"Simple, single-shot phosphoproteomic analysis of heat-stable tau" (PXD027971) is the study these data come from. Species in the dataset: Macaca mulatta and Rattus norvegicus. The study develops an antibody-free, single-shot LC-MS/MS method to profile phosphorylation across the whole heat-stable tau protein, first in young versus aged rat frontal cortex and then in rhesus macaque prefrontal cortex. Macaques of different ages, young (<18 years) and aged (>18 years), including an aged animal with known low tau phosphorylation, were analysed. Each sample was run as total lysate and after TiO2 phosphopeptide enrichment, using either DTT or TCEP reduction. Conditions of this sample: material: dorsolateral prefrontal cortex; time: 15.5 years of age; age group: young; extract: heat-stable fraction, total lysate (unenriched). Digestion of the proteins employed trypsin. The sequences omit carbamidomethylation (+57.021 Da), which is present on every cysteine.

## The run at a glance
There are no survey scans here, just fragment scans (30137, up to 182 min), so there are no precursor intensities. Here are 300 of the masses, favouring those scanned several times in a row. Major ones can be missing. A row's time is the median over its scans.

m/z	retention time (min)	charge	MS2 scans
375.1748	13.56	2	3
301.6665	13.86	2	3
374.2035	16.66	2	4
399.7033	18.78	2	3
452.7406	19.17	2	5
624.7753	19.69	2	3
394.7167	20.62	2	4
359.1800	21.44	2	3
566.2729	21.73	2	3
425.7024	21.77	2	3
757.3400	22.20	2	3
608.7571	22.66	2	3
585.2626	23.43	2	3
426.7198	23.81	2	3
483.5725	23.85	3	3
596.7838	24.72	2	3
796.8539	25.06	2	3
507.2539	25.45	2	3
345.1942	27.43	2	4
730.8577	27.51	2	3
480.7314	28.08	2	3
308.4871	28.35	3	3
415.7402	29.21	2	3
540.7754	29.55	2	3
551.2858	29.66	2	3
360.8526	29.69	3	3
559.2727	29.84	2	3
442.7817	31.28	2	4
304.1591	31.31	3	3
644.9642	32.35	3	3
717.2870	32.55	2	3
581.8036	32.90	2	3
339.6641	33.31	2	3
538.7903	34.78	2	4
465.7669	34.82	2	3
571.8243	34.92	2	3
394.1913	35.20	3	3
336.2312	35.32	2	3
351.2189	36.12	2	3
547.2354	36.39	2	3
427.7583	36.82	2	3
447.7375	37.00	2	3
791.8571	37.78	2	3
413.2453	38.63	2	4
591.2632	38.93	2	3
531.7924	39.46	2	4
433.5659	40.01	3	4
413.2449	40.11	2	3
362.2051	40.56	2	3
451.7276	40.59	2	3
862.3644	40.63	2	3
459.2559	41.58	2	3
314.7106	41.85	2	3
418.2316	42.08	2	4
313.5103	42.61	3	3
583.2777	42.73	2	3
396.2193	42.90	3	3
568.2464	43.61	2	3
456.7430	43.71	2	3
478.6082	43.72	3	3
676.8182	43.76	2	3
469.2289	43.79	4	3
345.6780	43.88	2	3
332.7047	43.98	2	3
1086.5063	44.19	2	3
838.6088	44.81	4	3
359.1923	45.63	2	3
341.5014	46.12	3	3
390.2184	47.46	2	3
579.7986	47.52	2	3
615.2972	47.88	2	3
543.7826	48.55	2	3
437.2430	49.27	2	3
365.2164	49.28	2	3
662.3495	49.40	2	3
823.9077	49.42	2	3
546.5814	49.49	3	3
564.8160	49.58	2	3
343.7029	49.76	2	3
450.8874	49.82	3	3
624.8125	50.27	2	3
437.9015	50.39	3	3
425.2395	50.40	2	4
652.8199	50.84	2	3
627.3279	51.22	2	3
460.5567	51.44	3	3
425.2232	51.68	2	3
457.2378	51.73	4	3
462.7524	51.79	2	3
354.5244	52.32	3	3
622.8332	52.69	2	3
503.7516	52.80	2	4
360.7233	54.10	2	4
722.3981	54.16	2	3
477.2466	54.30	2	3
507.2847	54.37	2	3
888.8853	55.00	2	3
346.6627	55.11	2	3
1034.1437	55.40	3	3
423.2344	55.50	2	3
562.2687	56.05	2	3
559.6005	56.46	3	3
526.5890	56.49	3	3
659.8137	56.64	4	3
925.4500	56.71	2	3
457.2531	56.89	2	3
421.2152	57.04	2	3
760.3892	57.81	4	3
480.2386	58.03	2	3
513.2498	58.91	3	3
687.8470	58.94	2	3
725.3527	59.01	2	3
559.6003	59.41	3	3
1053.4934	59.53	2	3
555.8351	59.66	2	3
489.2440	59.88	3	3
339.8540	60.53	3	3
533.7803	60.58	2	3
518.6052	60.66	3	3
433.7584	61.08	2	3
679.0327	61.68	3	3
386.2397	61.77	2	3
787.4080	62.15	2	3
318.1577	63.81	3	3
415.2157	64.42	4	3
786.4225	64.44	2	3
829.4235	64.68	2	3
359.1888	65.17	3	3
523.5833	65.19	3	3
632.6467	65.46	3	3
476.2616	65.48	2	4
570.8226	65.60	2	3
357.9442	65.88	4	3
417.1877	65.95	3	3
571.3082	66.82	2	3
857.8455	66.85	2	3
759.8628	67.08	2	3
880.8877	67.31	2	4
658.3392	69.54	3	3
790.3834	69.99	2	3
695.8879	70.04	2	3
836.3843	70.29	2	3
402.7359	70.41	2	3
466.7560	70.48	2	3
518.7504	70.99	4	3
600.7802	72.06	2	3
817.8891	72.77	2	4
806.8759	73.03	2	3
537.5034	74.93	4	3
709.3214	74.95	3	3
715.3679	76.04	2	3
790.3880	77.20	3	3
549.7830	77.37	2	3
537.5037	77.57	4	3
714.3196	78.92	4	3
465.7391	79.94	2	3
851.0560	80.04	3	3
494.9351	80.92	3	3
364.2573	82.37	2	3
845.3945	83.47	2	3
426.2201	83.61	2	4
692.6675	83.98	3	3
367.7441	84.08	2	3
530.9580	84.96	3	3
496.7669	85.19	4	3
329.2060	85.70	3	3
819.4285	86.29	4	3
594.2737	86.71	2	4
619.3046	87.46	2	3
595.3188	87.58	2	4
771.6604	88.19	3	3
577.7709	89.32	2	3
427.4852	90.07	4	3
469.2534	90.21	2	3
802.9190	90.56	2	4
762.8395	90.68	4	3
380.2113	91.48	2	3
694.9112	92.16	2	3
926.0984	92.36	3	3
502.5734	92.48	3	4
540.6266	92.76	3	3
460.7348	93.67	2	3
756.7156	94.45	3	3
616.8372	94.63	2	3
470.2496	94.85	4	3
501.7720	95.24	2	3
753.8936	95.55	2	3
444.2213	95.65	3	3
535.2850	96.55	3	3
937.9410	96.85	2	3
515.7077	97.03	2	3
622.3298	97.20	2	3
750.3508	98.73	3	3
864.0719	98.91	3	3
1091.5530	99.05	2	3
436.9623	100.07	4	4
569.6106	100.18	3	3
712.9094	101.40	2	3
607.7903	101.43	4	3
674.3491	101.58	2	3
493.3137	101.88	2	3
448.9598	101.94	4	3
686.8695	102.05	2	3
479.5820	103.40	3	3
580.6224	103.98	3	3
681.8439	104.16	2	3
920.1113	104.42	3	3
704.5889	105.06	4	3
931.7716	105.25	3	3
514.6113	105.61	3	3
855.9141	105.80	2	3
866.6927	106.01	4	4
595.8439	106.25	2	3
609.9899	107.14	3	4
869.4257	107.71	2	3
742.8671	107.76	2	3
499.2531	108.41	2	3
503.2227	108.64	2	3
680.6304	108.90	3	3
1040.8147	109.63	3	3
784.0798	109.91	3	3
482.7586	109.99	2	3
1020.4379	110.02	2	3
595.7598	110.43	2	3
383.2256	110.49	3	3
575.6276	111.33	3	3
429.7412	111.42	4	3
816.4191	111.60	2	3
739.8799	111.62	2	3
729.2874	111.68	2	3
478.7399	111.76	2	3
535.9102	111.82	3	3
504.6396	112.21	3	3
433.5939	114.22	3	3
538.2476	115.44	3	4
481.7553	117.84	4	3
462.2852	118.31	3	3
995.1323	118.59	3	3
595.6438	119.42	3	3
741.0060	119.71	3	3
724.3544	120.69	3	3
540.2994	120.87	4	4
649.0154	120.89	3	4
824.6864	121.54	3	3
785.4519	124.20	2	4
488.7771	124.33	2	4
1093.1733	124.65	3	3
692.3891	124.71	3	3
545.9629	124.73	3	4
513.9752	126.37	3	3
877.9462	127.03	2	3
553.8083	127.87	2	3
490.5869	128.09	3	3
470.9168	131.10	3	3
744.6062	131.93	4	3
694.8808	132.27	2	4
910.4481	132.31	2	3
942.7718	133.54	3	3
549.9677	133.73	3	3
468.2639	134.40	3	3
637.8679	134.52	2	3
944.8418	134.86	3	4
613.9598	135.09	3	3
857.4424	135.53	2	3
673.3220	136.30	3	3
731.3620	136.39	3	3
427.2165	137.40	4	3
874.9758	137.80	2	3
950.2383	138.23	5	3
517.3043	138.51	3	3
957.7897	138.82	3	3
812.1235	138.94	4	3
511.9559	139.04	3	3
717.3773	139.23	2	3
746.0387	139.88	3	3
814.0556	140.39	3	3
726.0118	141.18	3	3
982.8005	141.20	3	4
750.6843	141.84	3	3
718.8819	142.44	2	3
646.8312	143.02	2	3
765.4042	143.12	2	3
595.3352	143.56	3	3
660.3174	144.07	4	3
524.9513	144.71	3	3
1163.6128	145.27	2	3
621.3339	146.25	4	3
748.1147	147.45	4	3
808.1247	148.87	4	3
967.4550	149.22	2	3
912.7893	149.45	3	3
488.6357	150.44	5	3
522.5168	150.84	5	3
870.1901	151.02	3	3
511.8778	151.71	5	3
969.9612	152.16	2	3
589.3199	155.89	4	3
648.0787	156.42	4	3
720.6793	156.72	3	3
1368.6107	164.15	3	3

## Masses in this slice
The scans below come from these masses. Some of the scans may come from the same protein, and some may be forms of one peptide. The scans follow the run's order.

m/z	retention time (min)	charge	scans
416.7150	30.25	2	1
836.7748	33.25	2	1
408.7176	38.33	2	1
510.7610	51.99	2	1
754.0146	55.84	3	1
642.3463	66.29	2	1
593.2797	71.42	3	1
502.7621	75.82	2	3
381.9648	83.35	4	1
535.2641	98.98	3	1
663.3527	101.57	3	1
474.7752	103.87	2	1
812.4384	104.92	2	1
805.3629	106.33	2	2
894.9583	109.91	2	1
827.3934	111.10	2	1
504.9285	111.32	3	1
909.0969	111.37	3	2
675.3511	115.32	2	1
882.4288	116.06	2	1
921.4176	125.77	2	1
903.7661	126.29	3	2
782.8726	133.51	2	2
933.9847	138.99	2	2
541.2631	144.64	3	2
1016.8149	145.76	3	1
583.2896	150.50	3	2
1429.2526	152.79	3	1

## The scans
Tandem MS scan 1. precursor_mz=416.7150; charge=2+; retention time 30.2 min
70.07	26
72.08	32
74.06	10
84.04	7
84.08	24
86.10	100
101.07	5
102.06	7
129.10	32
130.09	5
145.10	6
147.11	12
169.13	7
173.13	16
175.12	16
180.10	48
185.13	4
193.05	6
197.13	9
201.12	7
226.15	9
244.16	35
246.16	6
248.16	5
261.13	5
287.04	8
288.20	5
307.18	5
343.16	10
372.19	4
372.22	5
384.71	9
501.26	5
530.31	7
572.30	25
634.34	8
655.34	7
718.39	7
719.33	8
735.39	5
Peak labels: 147.11 = y1 +K | 244.16 = y2 +P | 372.22 = y4 +GA | 501.26 = y5 +E | 572.30 = y6 +A | 261.13 = b2 +LM[+15.9949] | 129.10 = y1-H2O | 130.09 = y1-NH3 | 226.15 = y2-H2O | 655.34 = y7-CH4SO | 197.13 = b2-CH4SO | 384.71 = parent-CH4SO++ | 70.07 = imm(P) | 84.04 = imm(E-H2O) | 84.08 = imm(K-NH3) | 86.10 = imm(L/I) | 102.06 = imm(E)
Top hit: LM[+15.9949]AEGAPK
ID confidence: 99%
Not ruled out: nothing close

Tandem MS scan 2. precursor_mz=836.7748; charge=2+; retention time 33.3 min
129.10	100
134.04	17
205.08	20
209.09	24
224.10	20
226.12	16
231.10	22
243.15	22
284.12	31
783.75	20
Peak labels: -
Top hit: no peptide assigned

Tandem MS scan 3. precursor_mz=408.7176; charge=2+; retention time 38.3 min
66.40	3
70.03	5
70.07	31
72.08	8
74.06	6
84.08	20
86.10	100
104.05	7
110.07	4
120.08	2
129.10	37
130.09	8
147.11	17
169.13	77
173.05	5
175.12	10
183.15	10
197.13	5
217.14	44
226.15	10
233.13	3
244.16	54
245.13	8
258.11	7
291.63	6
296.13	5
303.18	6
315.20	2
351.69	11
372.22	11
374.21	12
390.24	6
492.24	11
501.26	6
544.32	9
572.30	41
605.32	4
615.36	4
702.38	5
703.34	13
Against scan 1, the neutral mass is about 15.99 Da lighter. Shared peaks include scan 1's y1, y2, y4, y5 and y6. Shifted by that mass: that scan's b2 to 245.13.
Peak labels: 147.11 = y1 +K | 244.16 = y2 +P | 315.20 = y3 +A | 372.22 = y4 +G | 501.26 = y5 +E | 572.30 = y6 +A | 703.34 = y7 +M | 245.13 = b2 +LM | 129.10 = y1-H2O | 130.09 = y1-NH3 | 226.15 = y2-H2O | 217.14 = a2 | 258.11 = internal AEG | 70.07 = imm(P) | 84.08 = imm(K-NH3) | 86.10 = imm(L/I) | 104.05 = imm(M)
Top hit: LMAEGAPK
ID confidence: 99%
Not ruled out: nothing close

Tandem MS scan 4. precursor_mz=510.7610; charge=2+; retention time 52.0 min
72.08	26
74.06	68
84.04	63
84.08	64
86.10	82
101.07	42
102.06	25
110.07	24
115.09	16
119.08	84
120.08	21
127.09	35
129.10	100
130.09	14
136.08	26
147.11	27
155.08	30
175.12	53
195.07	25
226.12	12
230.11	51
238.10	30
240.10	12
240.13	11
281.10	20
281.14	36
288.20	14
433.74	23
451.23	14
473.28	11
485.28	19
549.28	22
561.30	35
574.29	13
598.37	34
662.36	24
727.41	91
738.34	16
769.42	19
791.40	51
Peak labels: 175.12 = y1 +R | 288.20 = y2 +L | 549.28 = y4 +NM[+15.9949] | 662.36 = y5 +L | 791.40 = y6 +E | 230.11 = b2 +TQ | 485.28 = y4-CH4SO | 598.37 = y5-CH4SO | 727.41 = y6-CH4SO | 451.23 = y7-H2O++ | 74.06 = a1 | 84.04 = imm(E-H2O) | 86.10 = imm(L/I) | 101.07 = imm(Q) | 102.06 = imm(E)
Top hit: TQELNM[+15.9949]LR
ID confidence: 99%
Not ruled out: nothing close

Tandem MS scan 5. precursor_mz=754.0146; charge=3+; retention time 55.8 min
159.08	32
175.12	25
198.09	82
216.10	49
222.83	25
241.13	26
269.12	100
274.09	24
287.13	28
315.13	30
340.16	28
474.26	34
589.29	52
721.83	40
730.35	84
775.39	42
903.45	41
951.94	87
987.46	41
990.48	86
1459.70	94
Peak labels: 175.12 = y1 +R | 474.26 = y4 +EVA | 589.29 = y5 +D | 775.39 = y7 +SV | 903.45 = y9 +GA | 990.48 = y10 +S | 1459.70 = y14 | 730.35 = y14++ | 951.94 = y18++ | 987.46 = y19++ +A | 216.10 = b3 +GAS | 287.13 = b4 +A | 198.09 = b3-H2O | 269.12 = b4-H2O | 340.16 = b5-H2O | 159.08 = internal AS | 315.13 = internal GEQ
Top hit: GASAAGEQEPDKESGASVDEVAR
ID confidence: 90%
Not ruled out: nothing close

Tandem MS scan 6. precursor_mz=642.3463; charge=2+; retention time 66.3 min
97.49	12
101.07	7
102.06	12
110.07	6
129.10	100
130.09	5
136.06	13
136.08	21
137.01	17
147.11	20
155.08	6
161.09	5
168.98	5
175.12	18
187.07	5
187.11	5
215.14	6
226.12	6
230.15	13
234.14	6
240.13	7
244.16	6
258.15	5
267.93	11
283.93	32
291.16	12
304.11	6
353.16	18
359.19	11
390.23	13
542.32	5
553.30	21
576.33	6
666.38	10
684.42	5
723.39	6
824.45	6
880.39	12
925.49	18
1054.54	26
Peak labels: 147.11 = y1 +K | 234.14 = y2 +S | 576.33 = y6 | 723.39 = y7 +F | 824.45 = y8 +T | 925.49 = y9 +T | 1054.54 = y10 +E | 230.15 = b2 +TK | 359.19 = b3 +E | 129.10 = y1-H2O | 130.09 = y1-NH3 | 102.06 = imm(E)
Top hit: TKETTFGATLSK
ID confidence: 99%
Not ruled out: nothing close

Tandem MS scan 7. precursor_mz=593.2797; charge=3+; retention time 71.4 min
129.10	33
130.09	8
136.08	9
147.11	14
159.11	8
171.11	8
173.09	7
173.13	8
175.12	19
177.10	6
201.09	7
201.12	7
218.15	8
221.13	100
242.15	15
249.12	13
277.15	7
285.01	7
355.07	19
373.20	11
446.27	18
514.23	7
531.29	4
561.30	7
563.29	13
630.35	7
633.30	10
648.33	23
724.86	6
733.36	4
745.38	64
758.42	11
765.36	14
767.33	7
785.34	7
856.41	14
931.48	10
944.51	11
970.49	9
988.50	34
Peak labels: 175.12 = y1 +R | 446.27 = y4 +TLG | 561.30 = y5 +D | 648.33 = y6 +S | 745.38 = y7 +P | 373.20 = y7++ | 931.48 = y9 +SV | 988.50 = y10 +G | 563.29 = y11++ +H | 765.36 = y15++ | 249.12 = b2 +TF | 970.49 = y10-H2O | 221.13 = a2 | 171.11 = internal LG
Top hit: TFSDTTHGSVPSDTLGR
ID confidence: 90%
Not ruled out: nothing close

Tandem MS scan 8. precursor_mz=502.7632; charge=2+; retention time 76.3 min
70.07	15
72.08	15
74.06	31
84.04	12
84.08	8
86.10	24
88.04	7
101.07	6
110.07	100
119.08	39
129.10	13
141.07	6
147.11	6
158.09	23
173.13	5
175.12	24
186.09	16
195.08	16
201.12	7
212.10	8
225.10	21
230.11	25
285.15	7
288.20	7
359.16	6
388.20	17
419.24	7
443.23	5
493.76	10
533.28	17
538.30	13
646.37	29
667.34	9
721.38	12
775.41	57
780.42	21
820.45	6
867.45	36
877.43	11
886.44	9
Compared with scan 4, this peptide measures about 16.00 Da lighter. Shared peaks include scan 4's b2, y1 and y2. Moved by the same mass: scan 4's y4 to 533.28, y5 to 646.37, y6 to 775.41.
Peak labels: 175.12 = y1 +R | 288.20 = y2 +L | 419.24 = y3 +M | 533.28 = y4 +N | 646.37 = y5 +L | 775.41 = y6 +E | 230.11 = b2 +TQ | 359.16 = b3 +E | 158.09 = y1-NH3 | 886.44 = y7-NH3 | 443.23 = y7-H2O++ | 212.10 = b2-H2O | 74.06 = a1 | 493.76 = parent-H2O++ | 84.04 = imm(E-H2O) | 86.10 = imm(L/I) | 101.07 = imm(Q)
Top hit: TQELNMLR
ID confidence: 99%
Not ruled out: nothing close
Further peaks fit a co-eluting peptide: HSLEYSLR/2 at m/z 502.76, with 225.10 = b2 | 538.30 = y4 | 667.34 = y5 | 780.42 = y6 | 867.45 = y7

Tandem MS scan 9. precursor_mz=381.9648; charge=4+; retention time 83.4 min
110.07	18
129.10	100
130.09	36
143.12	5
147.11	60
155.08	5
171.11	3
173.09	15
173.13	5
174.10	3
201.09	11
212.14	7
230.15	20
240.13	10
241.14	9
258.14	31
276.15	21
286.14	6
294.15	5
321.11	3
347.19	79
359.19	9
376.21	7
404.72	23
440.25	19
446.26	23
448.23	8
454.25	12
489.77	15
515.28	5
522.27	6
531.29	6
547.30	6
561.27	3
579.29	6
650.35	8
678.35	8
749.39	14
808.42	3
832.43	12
Peak labels: 147.11 = y1 +K | 276.15 = y2 +E | 347.19 = y3 +A | 174.10 = y3++ | 446.26 = y4 +V | 230.15 = b2 +TK | 359.19 = b3 +E | 515.28 = b5 +GV | 258.14 = b5++ | 376.21 = b7++ +VH | 808.42 = b8 +G | 404.72 = b8++ | 454.25 = b9++ +V | 489.77 = b10++ +A | 129.10 = y1-H2O | 130.09 = y1-NH3 | 212.14 = b2-H2O | 531.29 = b11-H2O++ | 143.12 = internal VA-CO | 155.08 = internal AT-H2O | 171.11 = internal VA | 173.09 = internal AT | 201.09 = internal AE | 286.14 = internal EGV | 294.15 = internal VHG | 110.07 = imm(H)
Top hit: TKEGVVHGVATVAEK
ID confidence: 99%
Not ruled out: nothing close

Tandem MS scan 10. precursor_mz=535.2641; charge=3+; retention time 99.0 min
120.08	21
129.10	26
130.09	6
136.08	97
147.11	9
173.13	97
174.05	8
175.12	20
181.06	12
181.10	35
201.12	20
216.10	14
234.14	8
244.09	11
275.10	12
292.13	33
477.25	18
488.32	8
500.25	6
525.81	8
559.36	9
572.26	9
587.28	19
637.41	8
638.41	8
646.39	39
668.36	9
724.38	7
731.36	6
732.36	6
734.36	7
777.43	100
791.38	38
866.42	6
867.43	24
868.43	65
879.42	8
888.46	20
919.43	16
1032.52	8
Peak labels: 175.12 = y1 +R | 500.25 = y4 +TSH | 587.28 = y5 +S | 734.36 = y6 +F | 791.38 = y7 +G | 919.43 = y8 +Q | 1032.52 = y9 +L | 216.10 = b2 +SQ | 572.26 = b5 +ENI | 120.08 = imm(F)
Top hit: SQENILQGFSTSHR
ID confidence: 99%
Not ruled out: nothing close

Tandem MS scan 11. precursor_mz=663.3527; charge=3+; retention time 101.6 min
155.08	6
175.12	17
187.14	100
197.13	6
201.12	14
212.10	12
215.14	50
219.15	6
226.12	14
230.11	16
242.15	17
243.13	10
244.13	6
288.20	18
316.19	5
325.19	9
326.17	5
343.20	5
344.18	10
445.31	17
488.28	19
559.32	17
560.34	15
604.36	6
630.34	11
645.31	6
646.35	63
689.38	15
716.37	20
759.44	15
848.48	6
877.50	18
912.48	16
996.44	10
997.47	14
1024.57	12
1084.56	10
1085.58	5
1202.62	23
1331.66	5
Peak labels: 445.31 = y4 | 560.34 = y5 +D | 689.38 = y6 +E | 1331.66 = y12 | 215.14 = b2 +TI | 316.19 = b3 +T | 201.12 = y2-NH3 | 197.13 = b2-H2O | 912.48 = b17-H2O++ | 187.14 = a2 | 326.17 = internal TLE-H2O | 343.20 = internal DVK | 344.18 = internal TLE
Top hit: TITLEVKPSDTNEDVKAK
ID confidence: 90%
Not ruled out: nothing close

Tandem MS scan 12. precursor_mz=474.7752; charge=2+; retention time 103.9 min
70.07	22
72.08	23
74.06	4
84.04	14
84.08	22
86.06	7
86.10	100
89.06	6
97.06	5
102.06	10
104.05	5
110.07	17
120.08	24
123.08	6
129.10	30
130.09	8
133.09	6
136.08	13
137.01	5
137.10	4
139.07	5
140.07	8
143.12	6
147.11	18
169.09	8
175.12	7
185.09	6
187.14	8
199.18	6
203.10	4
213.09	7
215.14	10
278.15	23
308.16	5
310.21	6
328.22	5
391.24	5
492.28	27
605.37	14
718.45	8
Peak labels: 147.11 = y1 +K | 278.15 = y2 +M | 391.24 = y3 +I | 492.28 = y4 +T | 605.37 = y5 +I | 718.45 = y6 +L | 129.10 = y1-H2O | 130.09 = y1-NH3 | 213.09 = b2-H2O | 102.06 = a1 | 203.10 = a2 | 187.14 = internal TL-CO | 215.14 = internal TL | 310.21 = internal TLI-H2O | 328.22 = internal TLI | 74.06 = imm(T) | 84.04 = imm(E-H2O) | 84.08 = imm(K-NH3) | 86.10 = imm(L/I) | 104.05 = imm(M)
Top hit: ETLITIMK
ID confidence: 99%
Not ruled out: nothing close

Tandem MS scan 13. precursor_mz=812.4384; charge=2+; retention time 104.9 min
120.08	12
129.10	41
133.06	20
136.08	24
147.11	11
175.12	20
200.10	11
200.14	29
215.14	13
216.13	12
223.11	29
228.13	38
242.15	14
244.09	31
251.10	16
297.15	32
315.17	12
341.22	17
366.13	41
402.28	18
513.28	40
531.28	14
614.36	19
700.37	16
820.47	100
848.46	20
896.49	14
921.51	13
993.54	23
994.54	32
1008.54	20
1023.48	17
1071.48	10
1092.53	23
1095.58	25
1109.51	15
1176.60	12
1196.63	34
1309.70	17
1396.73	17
Peak labels: 175.12 = y1 +R | 513.28 = y5 | 820.47 = y8 +PPL | 921.51 = y9 +T | 1008.54 = y10 +S | 1095.58 = y11 +S | 1196.63 = y12 +T | 1309.70 = y13 +L | 1396.73 = y14 +S | 228.13 = b2 +NL | 315.17 = b3 +S | 297.15 = b3-H2O | 200.14 = a2 | 215.14 = internal LT
Top hit: NLSLTSSTPPLPSPGR
ID confidence: 99%
Not ruled out: nothing close

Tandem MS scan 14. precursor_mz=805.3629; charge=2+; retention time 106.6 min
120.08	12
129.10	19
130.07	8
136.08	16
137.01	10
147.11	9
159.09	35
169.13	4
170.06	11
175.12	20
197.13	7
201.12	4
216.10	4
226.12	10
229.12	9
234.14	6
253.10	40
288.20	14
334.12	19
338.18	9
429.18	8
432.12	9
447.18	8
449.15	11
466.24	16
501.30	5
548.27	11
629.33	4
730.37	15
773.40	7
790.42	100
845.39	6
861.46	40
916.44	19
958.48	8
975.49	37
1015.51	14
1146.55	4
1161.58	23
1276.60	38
Peak labels: 175.12 = y1 +R | 338.18 = y2 +Y | 466.24 = y3 +Q | 790.42 = y6 +PQV | 861.46 = y7 +A | 975.49 = y8 +N | 1161.58 = y9 +W | 1276.60 = y10 +D | 334.12 = b2 +WM[+15.9949] | 449.15 = b3 +D | 773.40 = y6-NH3 | 958.48 = y8-NH3 | 226.12 = internal PQ | 136.08 = imm(Y) | 159.09 = imm(W)
Top hit: WM[+15.9949]DWNAPQVQYR
ID confidence: 99%
Not ruled out: nothing close

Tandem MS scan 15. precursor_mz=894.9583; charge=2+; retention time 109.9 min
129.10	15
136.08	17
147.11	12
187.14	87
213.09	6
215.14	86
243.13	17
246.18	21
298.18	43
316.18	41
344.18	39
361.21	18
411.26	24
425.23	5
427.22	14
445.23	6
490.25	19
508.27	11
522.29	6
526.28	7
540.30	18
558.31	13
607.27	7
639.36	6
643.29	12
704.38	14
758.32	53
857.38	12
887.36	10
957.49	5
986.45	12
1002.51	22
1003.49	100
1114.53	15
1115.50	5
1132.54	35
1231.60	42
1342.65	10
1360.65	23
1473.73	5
Compared with scan 11, this peptide measures about 199.13 Da lighter. The peaks in common include that scan's b2 and b3. Moved by the same mass: scan 11's y4 to 246.18 (y2 here), y5 to 361.21 (y3 here), y6 to 490.25 (y4 here), y12 to 1132.54 (y10 here).
Peak labels: 147.11 = y1 +K | 246.18 = y2 +V | 361.21 = y3 +D | 490.25 = y4 +E | 1132.54 = y10 | 1231.60 = y11 +V | 1360.65 = y12 +E | 1473.73 = y13 +L | 215.14 = b2 +TI | 316.18 = b3 +T | 558.31 = b5 +LE | 129.10 = y1-H2O | 344.18 = y3-NH3 | 986.45 = y9-H2O | 1114.53 = y10-H2O | 1115.50 = y10-NH3 | 1342.65 = y12-H2O | 298.18 = b3-H2O | 411.26 = b4-H2O | 540.30 = b5-H2O | 639.36 = b6-H2O | 187.14 = a2 | 243.13 = internal LE
Top hit: TITLEVKPSDTNEDVK
ID confidence: 90%
Not ruled out: nothing close

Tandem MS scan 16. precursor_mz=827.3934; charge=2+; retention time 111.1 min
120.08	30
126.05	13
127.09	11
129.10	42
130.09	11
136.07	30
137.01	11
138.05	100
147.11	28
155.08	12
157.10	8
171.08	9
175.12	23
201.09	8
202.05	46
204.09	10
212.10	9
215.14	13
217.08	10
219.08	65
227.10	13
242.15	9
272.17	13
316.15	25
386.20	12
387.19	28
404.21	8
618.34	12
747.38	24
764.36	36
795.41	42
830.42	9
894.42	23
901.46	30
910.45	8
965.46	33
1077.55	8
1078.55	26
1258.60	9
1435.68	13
Peak labels: 147.11 = y1 +K | 404.21 = y3 +QE | 618.34 = y5 +TL | 747.38 = y6 +E | 894.42 = y7 +M[+15.9949] | 965.46 = y8 +A | 1078.55 = y9 +L | 1435.68 = y12 +LDE | 219.08 = b2 +AM[+15.9949] | 129.10 = y1-H2O | 130.09 = y1-NH3 | 386.20 = y3-H2O | 830.42 = y7-CH4SO | 901.46 = y8-CH4SO | 155.08 = b2-CH4SO
Top hit: AM[+15.9949]LDELAM[+15.9949]ETLQEK
ID confidence: 90%
Not ruled out: nothing close

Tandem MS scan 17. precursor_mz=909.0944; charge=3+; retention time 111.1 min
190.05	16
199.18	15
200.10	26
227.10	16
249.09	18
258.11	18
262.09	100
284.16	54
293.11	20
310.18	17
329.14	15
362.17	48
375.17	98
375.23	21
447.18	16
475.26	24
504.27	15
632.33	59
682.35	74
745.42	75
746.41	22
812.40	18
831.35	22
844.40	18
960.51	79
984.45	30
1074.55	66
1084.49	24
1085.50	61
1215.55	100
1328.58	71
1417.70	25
Peak labels: 375.23 = y3 +SLR | 504.27 = y4 +E | 632.33 = y5 +Q | 745.42 = y6 +L | 960.51 = y8 +SQ | 1074.55 = y9 +N | 1417.70 = y12 +DDL | 200.10 = b2 +QA | 329.14 = b3 +E | 831.35 = b7-NH3 | 375.17 = internal NLM[+15.9949]
Top hit: QAEYENLM[+15.9949]GQKDDLNSQLQESLR
ID confidence: 90%
Not ruled out: nothing close

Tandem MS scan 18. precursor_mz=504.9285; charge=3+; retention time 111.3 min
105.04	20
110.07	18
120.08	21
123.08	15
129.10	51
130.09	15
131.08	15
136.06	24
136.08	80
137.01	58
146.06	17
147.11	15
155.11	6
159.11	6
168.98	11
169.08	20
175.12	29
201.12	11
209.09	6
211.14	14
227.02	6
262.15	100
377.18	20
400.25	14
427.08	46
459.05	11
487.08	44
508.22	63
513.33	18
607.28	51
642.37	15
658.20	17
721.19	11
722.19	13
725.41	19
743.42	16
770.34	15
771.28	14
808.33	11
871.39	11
Peak labels: 175.12 = y1 +R | 262.15 = y2 +S | 377.18 = y3 +D | 508.22 = y4 +M | 607.28 = y5 +V | 770.34 = y6 +Y | 871.39 = y7 +T | 400.25 = b4 | 513.33 = b5 +I | 642.37 = b6 +E | 743.42 = b7 +T | 725.41 = b7-H2O | 136.08 = imm(Y)
Top hit: KSAIIETYVMDSR
ID confidence: 99%
Not ruled out: nothing close

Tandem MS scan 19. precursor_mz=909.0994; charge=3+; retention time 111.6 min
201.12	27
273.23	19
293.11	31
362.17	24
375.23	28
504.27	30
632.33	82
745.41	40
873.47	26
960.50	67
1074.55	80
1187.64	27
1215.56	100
The same precursor as scan 17. Recurring here: scan 17's y3, y4, y5, y6, y8 and y9.
Peak labels: 375.23 = y3 +SLR | 504.27 = y4 +E | 632.33 = y5 +Q | 745.41 = y6 +L | 873.47 = y7 +Q | 960.50 = y8 +S | 1074.55 = y9 +N | 1187.64 = y10 +L | 201.12 = internal SL | 293.11 = internal EY
Top hit: QAEYENLM[+15.9949]GQKDDLNSQLQESLR
ID confidence: 90%
Not ruled out: nothing close

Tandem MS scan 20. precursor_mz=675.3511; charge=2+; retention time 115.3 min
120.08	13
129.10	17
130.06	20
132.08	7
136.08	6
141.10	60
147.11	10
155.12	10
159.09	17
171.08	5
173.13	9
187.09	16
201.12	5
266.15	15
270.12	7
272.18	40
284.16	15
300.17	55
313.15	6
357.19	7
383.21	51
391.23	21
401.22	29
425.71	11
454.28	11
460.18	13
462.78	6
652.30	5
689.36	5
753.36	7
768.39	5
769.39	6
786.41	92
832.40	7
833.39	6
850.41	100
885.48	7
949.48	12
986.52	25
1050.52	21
Peak labels: 147.11 = y1 +K | 391.23 = y3 +PF | 652.30 = y5 +NM[+15.9949] | 753.36 = y6 +T | 850.41 = y7 +P | 425.71 = y7++ | 949.48 = y8 +V | 1050.52 = y9 +T | 300.17 = b2 +LW | 401.22 = b3 +T | 129.10 = y1-H2O | 689.36 = y6-CH4SO | 786.41 = y7-CH4SO | 832.40 = y7-H2O | 833.39 = y7-NH3 | 885.48 = y8-CH4SO | 986.52 = y9-CH4SO | 383.21 = b3-H2O | 272.18 = a2 | 173.13 = internal TV-CO | 201.12 = internal TV | 313.15 = internal PTN | 460.18 = internal PTNM[+15.9949] | 120.08 = imm(F) | 159.09 = imm(W)
Top hit: LWTVPTNM[+15.9949]PFK
ID confidence: 99%
Not ruled out: nothing close

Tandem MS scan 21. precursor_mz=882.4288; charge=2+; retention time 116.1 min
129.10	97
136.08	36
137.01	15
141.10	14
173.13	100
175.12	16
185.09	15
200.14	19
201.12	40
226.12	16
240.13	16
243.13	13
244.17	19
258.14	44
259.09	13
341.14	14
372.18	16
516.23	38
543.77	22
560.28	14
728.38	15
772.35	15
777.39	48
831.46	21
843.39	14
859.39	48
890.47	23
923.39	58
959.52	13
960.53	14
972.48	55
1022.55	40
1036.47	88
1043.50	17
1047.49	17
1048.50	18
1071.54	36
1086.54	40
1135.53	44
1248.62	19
Peak labels: 175.12 = y1 +R | 560.28 = y5 | 923.39 = y8 +SEM[+15.9949] | 1036.47 = y9 +L | 1135.53 = y10 +V | 1248.62 = y11 +L | 258.14 = b3 +SGL | 516.23 = b5 +EE | 728.38 = b7 +LV | 772.35 = y7-CH4SO | 859.39 = y8-CH4SO | 972.48 = y9-CH4SO | 1071.54 = y10-CH4SO | 240.13 = b3-H2O | 372.18 = internal LEE
Top hit: SGLEELVLSEM[+15.9949]NSPSR
ID confidence: 90%
Not ruled out: nothing close

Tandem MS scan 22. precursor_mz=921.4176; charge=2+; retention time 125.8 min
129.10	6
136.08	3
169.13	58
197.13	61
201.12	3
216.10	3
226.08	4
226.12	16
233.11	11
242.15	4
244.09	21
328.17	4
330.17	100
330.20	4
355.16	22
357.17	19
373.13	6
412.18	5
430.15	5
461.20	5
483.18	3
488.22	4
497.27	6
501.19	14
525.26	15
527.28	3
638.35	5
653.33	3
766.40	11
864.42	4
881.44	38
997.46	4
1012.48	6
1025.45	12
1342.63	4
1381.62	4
Peak labels: 233.11 = y2 +VD | 330.17 = y3 +P | 461.20 = y4 +M | 244.09 = b2 +NE | 373.13 = b3 +E | 430.15 = b4 +G | 501.19 = b5 +A | 1025.45 = b10 | 1381.62 = b13 +LQD | 226.08 = b2-H2O | 483.18 = b5-H2O | 216.10 = a2 | 997.46 = a10 | 226.12 = internal GAP | 328.17 = internal MPV | 355.16 = internal PQE | 357.17 = internal LQD | 412.18 = internal PQEG | 488.22 = internal LQDM | 525.26 = internal PQEGI | 638.35 = internal PQEGIL
Top hit: NEEGAPQEGILQDMPVD
ID confidence: 99%
Not ruled out: nothing close

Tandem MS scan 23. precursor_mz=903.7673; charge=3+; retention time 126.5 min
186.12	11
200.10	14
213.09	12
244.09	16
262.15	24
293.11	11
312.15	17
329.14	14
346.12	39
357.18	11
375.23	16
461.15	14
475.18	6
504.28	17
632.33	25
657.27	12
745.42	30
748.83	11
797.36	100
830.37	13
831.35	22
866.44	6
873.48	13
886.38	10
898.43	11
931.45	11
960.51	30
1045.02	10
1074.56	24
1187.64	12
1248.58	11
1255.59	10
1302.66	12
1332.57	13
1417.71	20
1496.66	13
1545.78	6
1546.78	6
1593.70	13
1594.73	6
Relative to scan 17, the neutral mass is about 15.98 Da lighter. The peaks in common include that scan's b2, b3, y3, y4, y5, y6, y8 and y9.
Peak labels: 375.23 = y3 +SLR | 504.28 = y4 +E | 632.33 = y5 +Q | 745.42 = y6 +L | 873.48 = y7 +Q | 960.51 = y8 +S | 1074.56 = y9 +N | 1187.64 = y10 +L | 1302.66 = y11 +D | 1545.78 = y13 +KD | 931.45 = y16++ +MGQ | 1045.02 = y18++ +NL | 1255.59 = y21++ +EYE | 200.10 = b2 +QA | 329.14 = b3 +E | 475.18 = b4-NH3 | 830.37 = b7-H2O | 831.35 = b7-NH3 | 244.09 = internal EN | 293.11 = internal EY | 357.18 = internal ENL | 1546.78 = y13 13C
Top hit: QAEYENLMGQKDDLNSQLQESLR
ID confidence: 99%
Not ruled out: nothing close

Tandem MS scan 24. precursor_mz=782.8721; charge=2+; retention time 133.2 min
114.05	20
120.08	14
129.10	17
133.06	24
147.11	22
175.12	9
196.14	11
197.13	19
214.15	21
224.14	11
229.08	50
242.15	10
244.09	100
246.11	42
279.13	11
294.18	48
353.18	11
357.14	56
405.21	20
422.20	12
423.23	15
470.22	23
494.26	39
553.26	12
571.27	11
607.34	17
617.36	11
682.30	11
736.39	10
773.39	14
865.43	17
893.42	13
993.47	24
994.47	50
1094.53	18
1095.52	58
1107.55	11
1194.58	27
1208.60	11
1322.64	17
Peak labels: -
Top hit: no confident match

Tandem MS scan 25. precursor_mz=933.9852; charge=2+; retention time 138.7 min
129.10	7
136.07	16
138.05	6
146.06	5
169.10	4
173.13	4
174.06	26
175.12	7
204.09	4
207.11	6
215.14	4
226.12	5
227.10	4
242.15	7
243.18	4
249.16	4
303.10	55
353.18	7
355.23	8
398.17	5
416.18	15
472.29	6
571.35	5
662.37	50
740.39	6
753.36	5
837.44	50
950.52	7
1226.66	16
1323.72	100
Peak labels: 175.12 = y1 +R | 472.29 = y4 +SIP | 571.35 = y5 +V | 1226.66 = y12 | 1323.72 = y13 +P | 662.37 = y13++ | 174.06 = b1 +[+42.0106]-M | 303.10 = b2 +E | 416.18 = b3 +L | 398.17 = b3-H2O | 146.06 = a1 | 226.12 = internal QP | 227.10 = internal PE | 242.15 = internal LQ
Top hit: [+42.0106]-MELQPPEASTAVVSIPR
ID confidence: 99%
Not ruled out: nothing close

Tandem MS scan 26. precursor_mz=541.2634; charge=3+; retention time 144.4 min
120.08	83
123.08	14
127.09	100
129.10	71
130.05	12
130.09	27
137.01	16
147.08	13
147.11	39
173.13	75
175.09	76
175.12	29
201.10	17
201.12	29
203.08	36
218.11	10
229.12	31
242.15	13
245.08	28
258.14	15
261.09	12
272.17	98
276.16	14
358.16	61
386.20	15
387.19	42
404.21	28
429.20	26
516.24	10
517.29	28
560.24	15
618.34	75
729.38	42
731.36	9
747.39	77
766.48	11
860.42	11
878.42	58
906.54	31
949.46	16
Against scan 16, this peptide measures about 32.00 Da lighter. Recurring here: that scan's y1, y3, y5 and y6.
Peak labels: 147.11 = y1 +K | 276.16 = y2 +E | 404.21 = y3 +Q | 517.29 = y4 +L | 618.34 = y5 +T | 747.39 = y6 +E | 878.42 = y7 +M | 949.46 = y8 +A | 203.08 = b2 +AM | 560.24 = b5 +LDE | 129.10 = y1-H2O | 130.09 = y1-NH3 | 258.14 = y2-H2O | 386.20 = y3-H2O | 387.19 = y3-NH3 | 729.38 = y6-H2O | 860.42 = y7-H2O | 175.09 = a2 | 201.12 = internal LD-CO | 229.12 = internal LD | 242.15 = internal LQ | 245.08 = internal DE | 261.09 = internal ME | 358.16 = internal LDE | 429.20 = internal DELA
Top hit: AMLDELAMETLQEK
ID confidence: 99%
Not ruled out: nothing close

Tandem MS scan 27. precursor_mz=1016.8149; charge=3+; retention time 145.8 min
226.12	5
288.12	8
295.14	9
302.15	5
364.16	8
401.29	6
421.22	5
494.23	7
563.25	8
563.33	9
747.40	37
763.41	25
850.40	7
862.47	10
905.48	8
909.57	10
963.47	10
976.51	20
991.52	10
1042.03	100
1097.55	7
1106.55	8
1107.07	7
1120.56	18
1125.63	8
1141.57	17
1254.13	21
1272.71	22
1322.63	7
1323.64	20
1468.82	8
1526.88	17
Peak labels: 563.33 = y4 | 763.41 = y6 +AE | 862.47 = y7 +V | 991.52 = y8 +E | 1120.56 = y9 +E | 1322.63 = y11 +SD | 1042.03 = y18++ | 1141.57 = y20++ +AQ | 1254.13 = y22++ +PQ | 1097.55 = y19-NH3++ | 226.12 = internal PQ
Top hit: SLSSS[+79.9663]PQAQPPRPAELSDEEVAELFQR
ID confidence: 45%
Not ruled out: S[+79.9663]LSSSPQAQPPRPAELSDEEVAELFQR, 25%; SLS[+79.9663]SSPQAQPPRPAELSDEEVAELFQR, 10%; SLSS[+79.9663]SPQAQPPRPAELSDEEVAELFQR, 10%
Too few site-determining ions to place the modification firmly.

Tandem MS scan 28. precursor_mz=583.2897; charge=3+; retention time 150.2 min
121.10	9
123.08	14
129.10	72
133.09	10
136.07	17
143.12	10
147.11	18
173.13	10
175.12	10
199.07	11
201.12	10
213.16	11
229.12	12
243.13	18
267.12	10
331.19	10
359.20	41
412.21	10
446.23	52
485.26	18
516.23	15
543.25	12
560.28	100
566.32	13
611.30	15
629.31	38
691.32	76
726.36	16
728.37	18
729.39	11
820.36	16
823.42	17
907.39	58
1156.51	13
Compared with scan 21, the neutral mass is about 16.00 Da lighter. The peaks in common include scan 21's b5, b7, y1 and y5. Shifted by that mass: scan 21's y8 to 907.39.
Peak labels: 175.12 = y1 +R | 359.20 = y3 +PS | 446.23 = y4 +S | 560.28 = y5 +N | 691.32 = y6 +M | 820.36 = y7 +E | 907.39 = y8 +S | 516.23 = b5 | 629.31 = b6 +L | 728.37 = b7 +V | 543.25 = y5-NH3 | 611.30 = b6-H2O | 173.13 = internal LS-CO | 201.12 = internal LS | 213.16 = internal LV | 243.13 = internal LE | 485.26 = internal LEEL
Top hit: SGLEELVLSEMNSPSR
ID confidence: 99%
Not ruled out: nothing close

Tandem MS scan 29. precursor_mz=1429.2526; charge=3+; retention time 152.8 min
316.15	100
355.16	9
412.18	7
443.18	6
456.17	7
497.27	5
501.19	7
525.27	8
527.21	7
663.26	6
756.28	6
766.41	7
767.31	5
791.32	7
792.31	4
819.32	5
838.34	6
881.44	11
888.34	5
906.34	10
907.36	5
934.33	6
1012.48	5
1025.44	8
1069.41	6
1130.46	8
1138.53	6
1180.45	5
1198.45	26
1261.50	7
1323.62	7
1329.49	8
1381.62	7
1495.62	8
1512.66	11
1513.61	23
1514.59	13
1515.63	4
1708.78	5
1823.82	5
Relative to scan 22, this peptide measures about 2443.92 Da heavier. The peaks in common include that scan's b5, b10 and b13.
Peak labels: 316.15 = y3 +PEA | 1329.49 = y11 | 1513.61 = y13 +PS | 501.19 = b5 | 1025.44 = b10 | 1138.53 = b11 +L | 1381.62 = b13 +QD | 1512.66 = b14 +M | 1708.78 = b16 +PV | 1823.82 = b17 +D | 1495.62 = b14-NH3 | 355.16 = internal PQE | 412.18 = internal PQEG | 443.18 = internal PSEE | 456.17 = internal PDNE | 525.27 = internal PQEGI | 527.21 = internal PDNEA | 663.26 = internal PSEEGY
Top hit: NEEGAPQEGILQDMPVDPDNEAYEMPSEEGYQDYEPEA
ID confidence: 90%
Not ruled out: nothing close

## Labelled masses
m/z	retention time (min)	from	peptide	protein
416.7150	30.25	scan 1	LM[+15.9949]AEGAPK	L1CAM
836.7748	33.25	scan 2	unknown	-
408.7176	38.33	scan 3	LMAEGAPK	L1CAM
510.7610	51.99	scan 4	TQELNM[+15.9949]LR	GRIP1-associated protein 1 (A0A8J8YEX6)
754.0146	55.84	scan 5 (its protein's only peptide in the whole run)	GASAAGEQEPDKESGASVDEVAR	METAP2 (rests on one peptide)
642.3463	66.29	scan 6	TKETTFGATLSK	OMG
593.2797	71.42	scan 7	TFSDTTHGSVPSDTLGR	LUZP1
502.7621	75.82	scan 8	TQELNMLR	GRIP1-associated protein 1 (A0A8J8YEX6)
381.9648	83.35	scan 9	TKEGVVHGVATVAEK	SNCA
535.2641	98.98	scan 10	SQENILQGFSTSHR	LUZP1
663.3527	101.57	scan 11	TITLEVKPSDTNEDVKAK	Ubiquitin-ribosomal protein eL40 fusion protein (G7MJZ0)
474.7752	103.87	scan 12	ETLITIMK	Secretogranin-3 (A0A8J8YHC9)
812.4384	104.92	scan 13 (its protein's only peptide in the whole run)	NLSLTSSTPPLPSPGR	WIPF1 (rests on one peptide)
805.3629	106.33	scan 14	WM[+15.9949]DWNAPQVQYR	L1CAM
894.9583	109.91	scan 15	TITLEVKPSDTNEDVK	Ubiquitin-ribosomal protein eL40 fusion protein (G7MJZ0)
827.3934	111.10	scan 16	AM[+15.9949]LDELAM[+15.9949]ETLQEK	GRIP1-associated protein 1 (A0A8J8YEX6)
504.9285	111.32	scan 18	KSAIIETYVMDSR	GRIP1-associated protein 1 (A0A8J8YEX6)
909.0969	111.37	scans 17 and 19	QAEYENLM[+15.9949]GQKDDLNSQLQESLR	GRIP1-associated protein 1 (A0A8J8YEX6)
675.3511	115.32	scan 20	LWTVPTNM[+15.9949]PFK	OMG
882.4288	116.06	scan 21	SGLEELVLSEM[+15.9949]NSPSR	GRIP1-associated protein 1 (A0A8J8YEX6)
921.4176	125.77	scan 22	NEEGAPQEGILQDMPVD	SNCA
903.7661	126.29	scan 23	QAEYENLMGQKDDLNSQLQESLR	GRIP1-associated protein 1 (A0A8J8YEX6)
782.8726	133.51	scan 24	unknown	-
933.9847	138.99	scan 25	[+42.0106]-MELQPPEASTAVVSIPR	Amino acid transporter heavy chain SLC3A2 (G7NCR8)
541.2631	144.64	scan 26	AMLDELAMETLQEK	GRIP1-associated protein 1 (A0A8J8YEX6)
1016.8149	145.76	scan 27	SLSSS[+79.9663]PQAQPPRPAELSDEEVAELFQR (site uncertain)	GRIP1-associated protein 1 (A0A8J8YEX6)
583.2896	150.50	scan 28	SGLEELVLSEMNSPSR	GRIP1-associated protein 1 (A0A8J8YEX6)
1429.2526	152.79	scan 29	NEEGAPQEGILQDMPVDPDNEAYEMPSEEGYQDYEPEA	SNCA

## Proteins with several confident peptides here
- Scans 1, 3 and 14: 2 peptides of Neural cell adhesion molecule L1 (L1CAM, A0A5F8A8K1). These scans cover residues 266-273 and 876-887 of its 1420 residues.
- Scans 4, 8, 16, 17, 18, 19, 21, 23, 26, 27 and 28: 6 peptides of GRIP1-associated protein 1 (EGK_20479, A0A8J8YEX6). These scans cover residues 353-360, 374-396, 431-444, 643-658, 688-714 and 746-758 of its 841 residues.
- Scans 6 and 20: 2 peptides of Oligodendrocyte-myelin glycoprotein (OMG, F7GZA4). These scans cover residues 158-168 and 309-320 of its 440 residues.
- Scans 7 and 10: 2 peptides of Leucine zipper protein 1 (LUZP1, A0A1D5Q724). These scans cover residues 510-526 and 611-624 of its 1075 residues.
- Scans 9, 22 and 29: 3 peptides of Alpha-synuclein (SNCA, P61143). These scans cover residues 44-58 and 103-140 of its 140 residues.
- Scans 11 and 15: 2 peptides of Ubiquitin-ribosomal protein eL40 fusion protein (EGK_12156, G7MJZ0). These scans cover residues 12-29 of its 145 residues.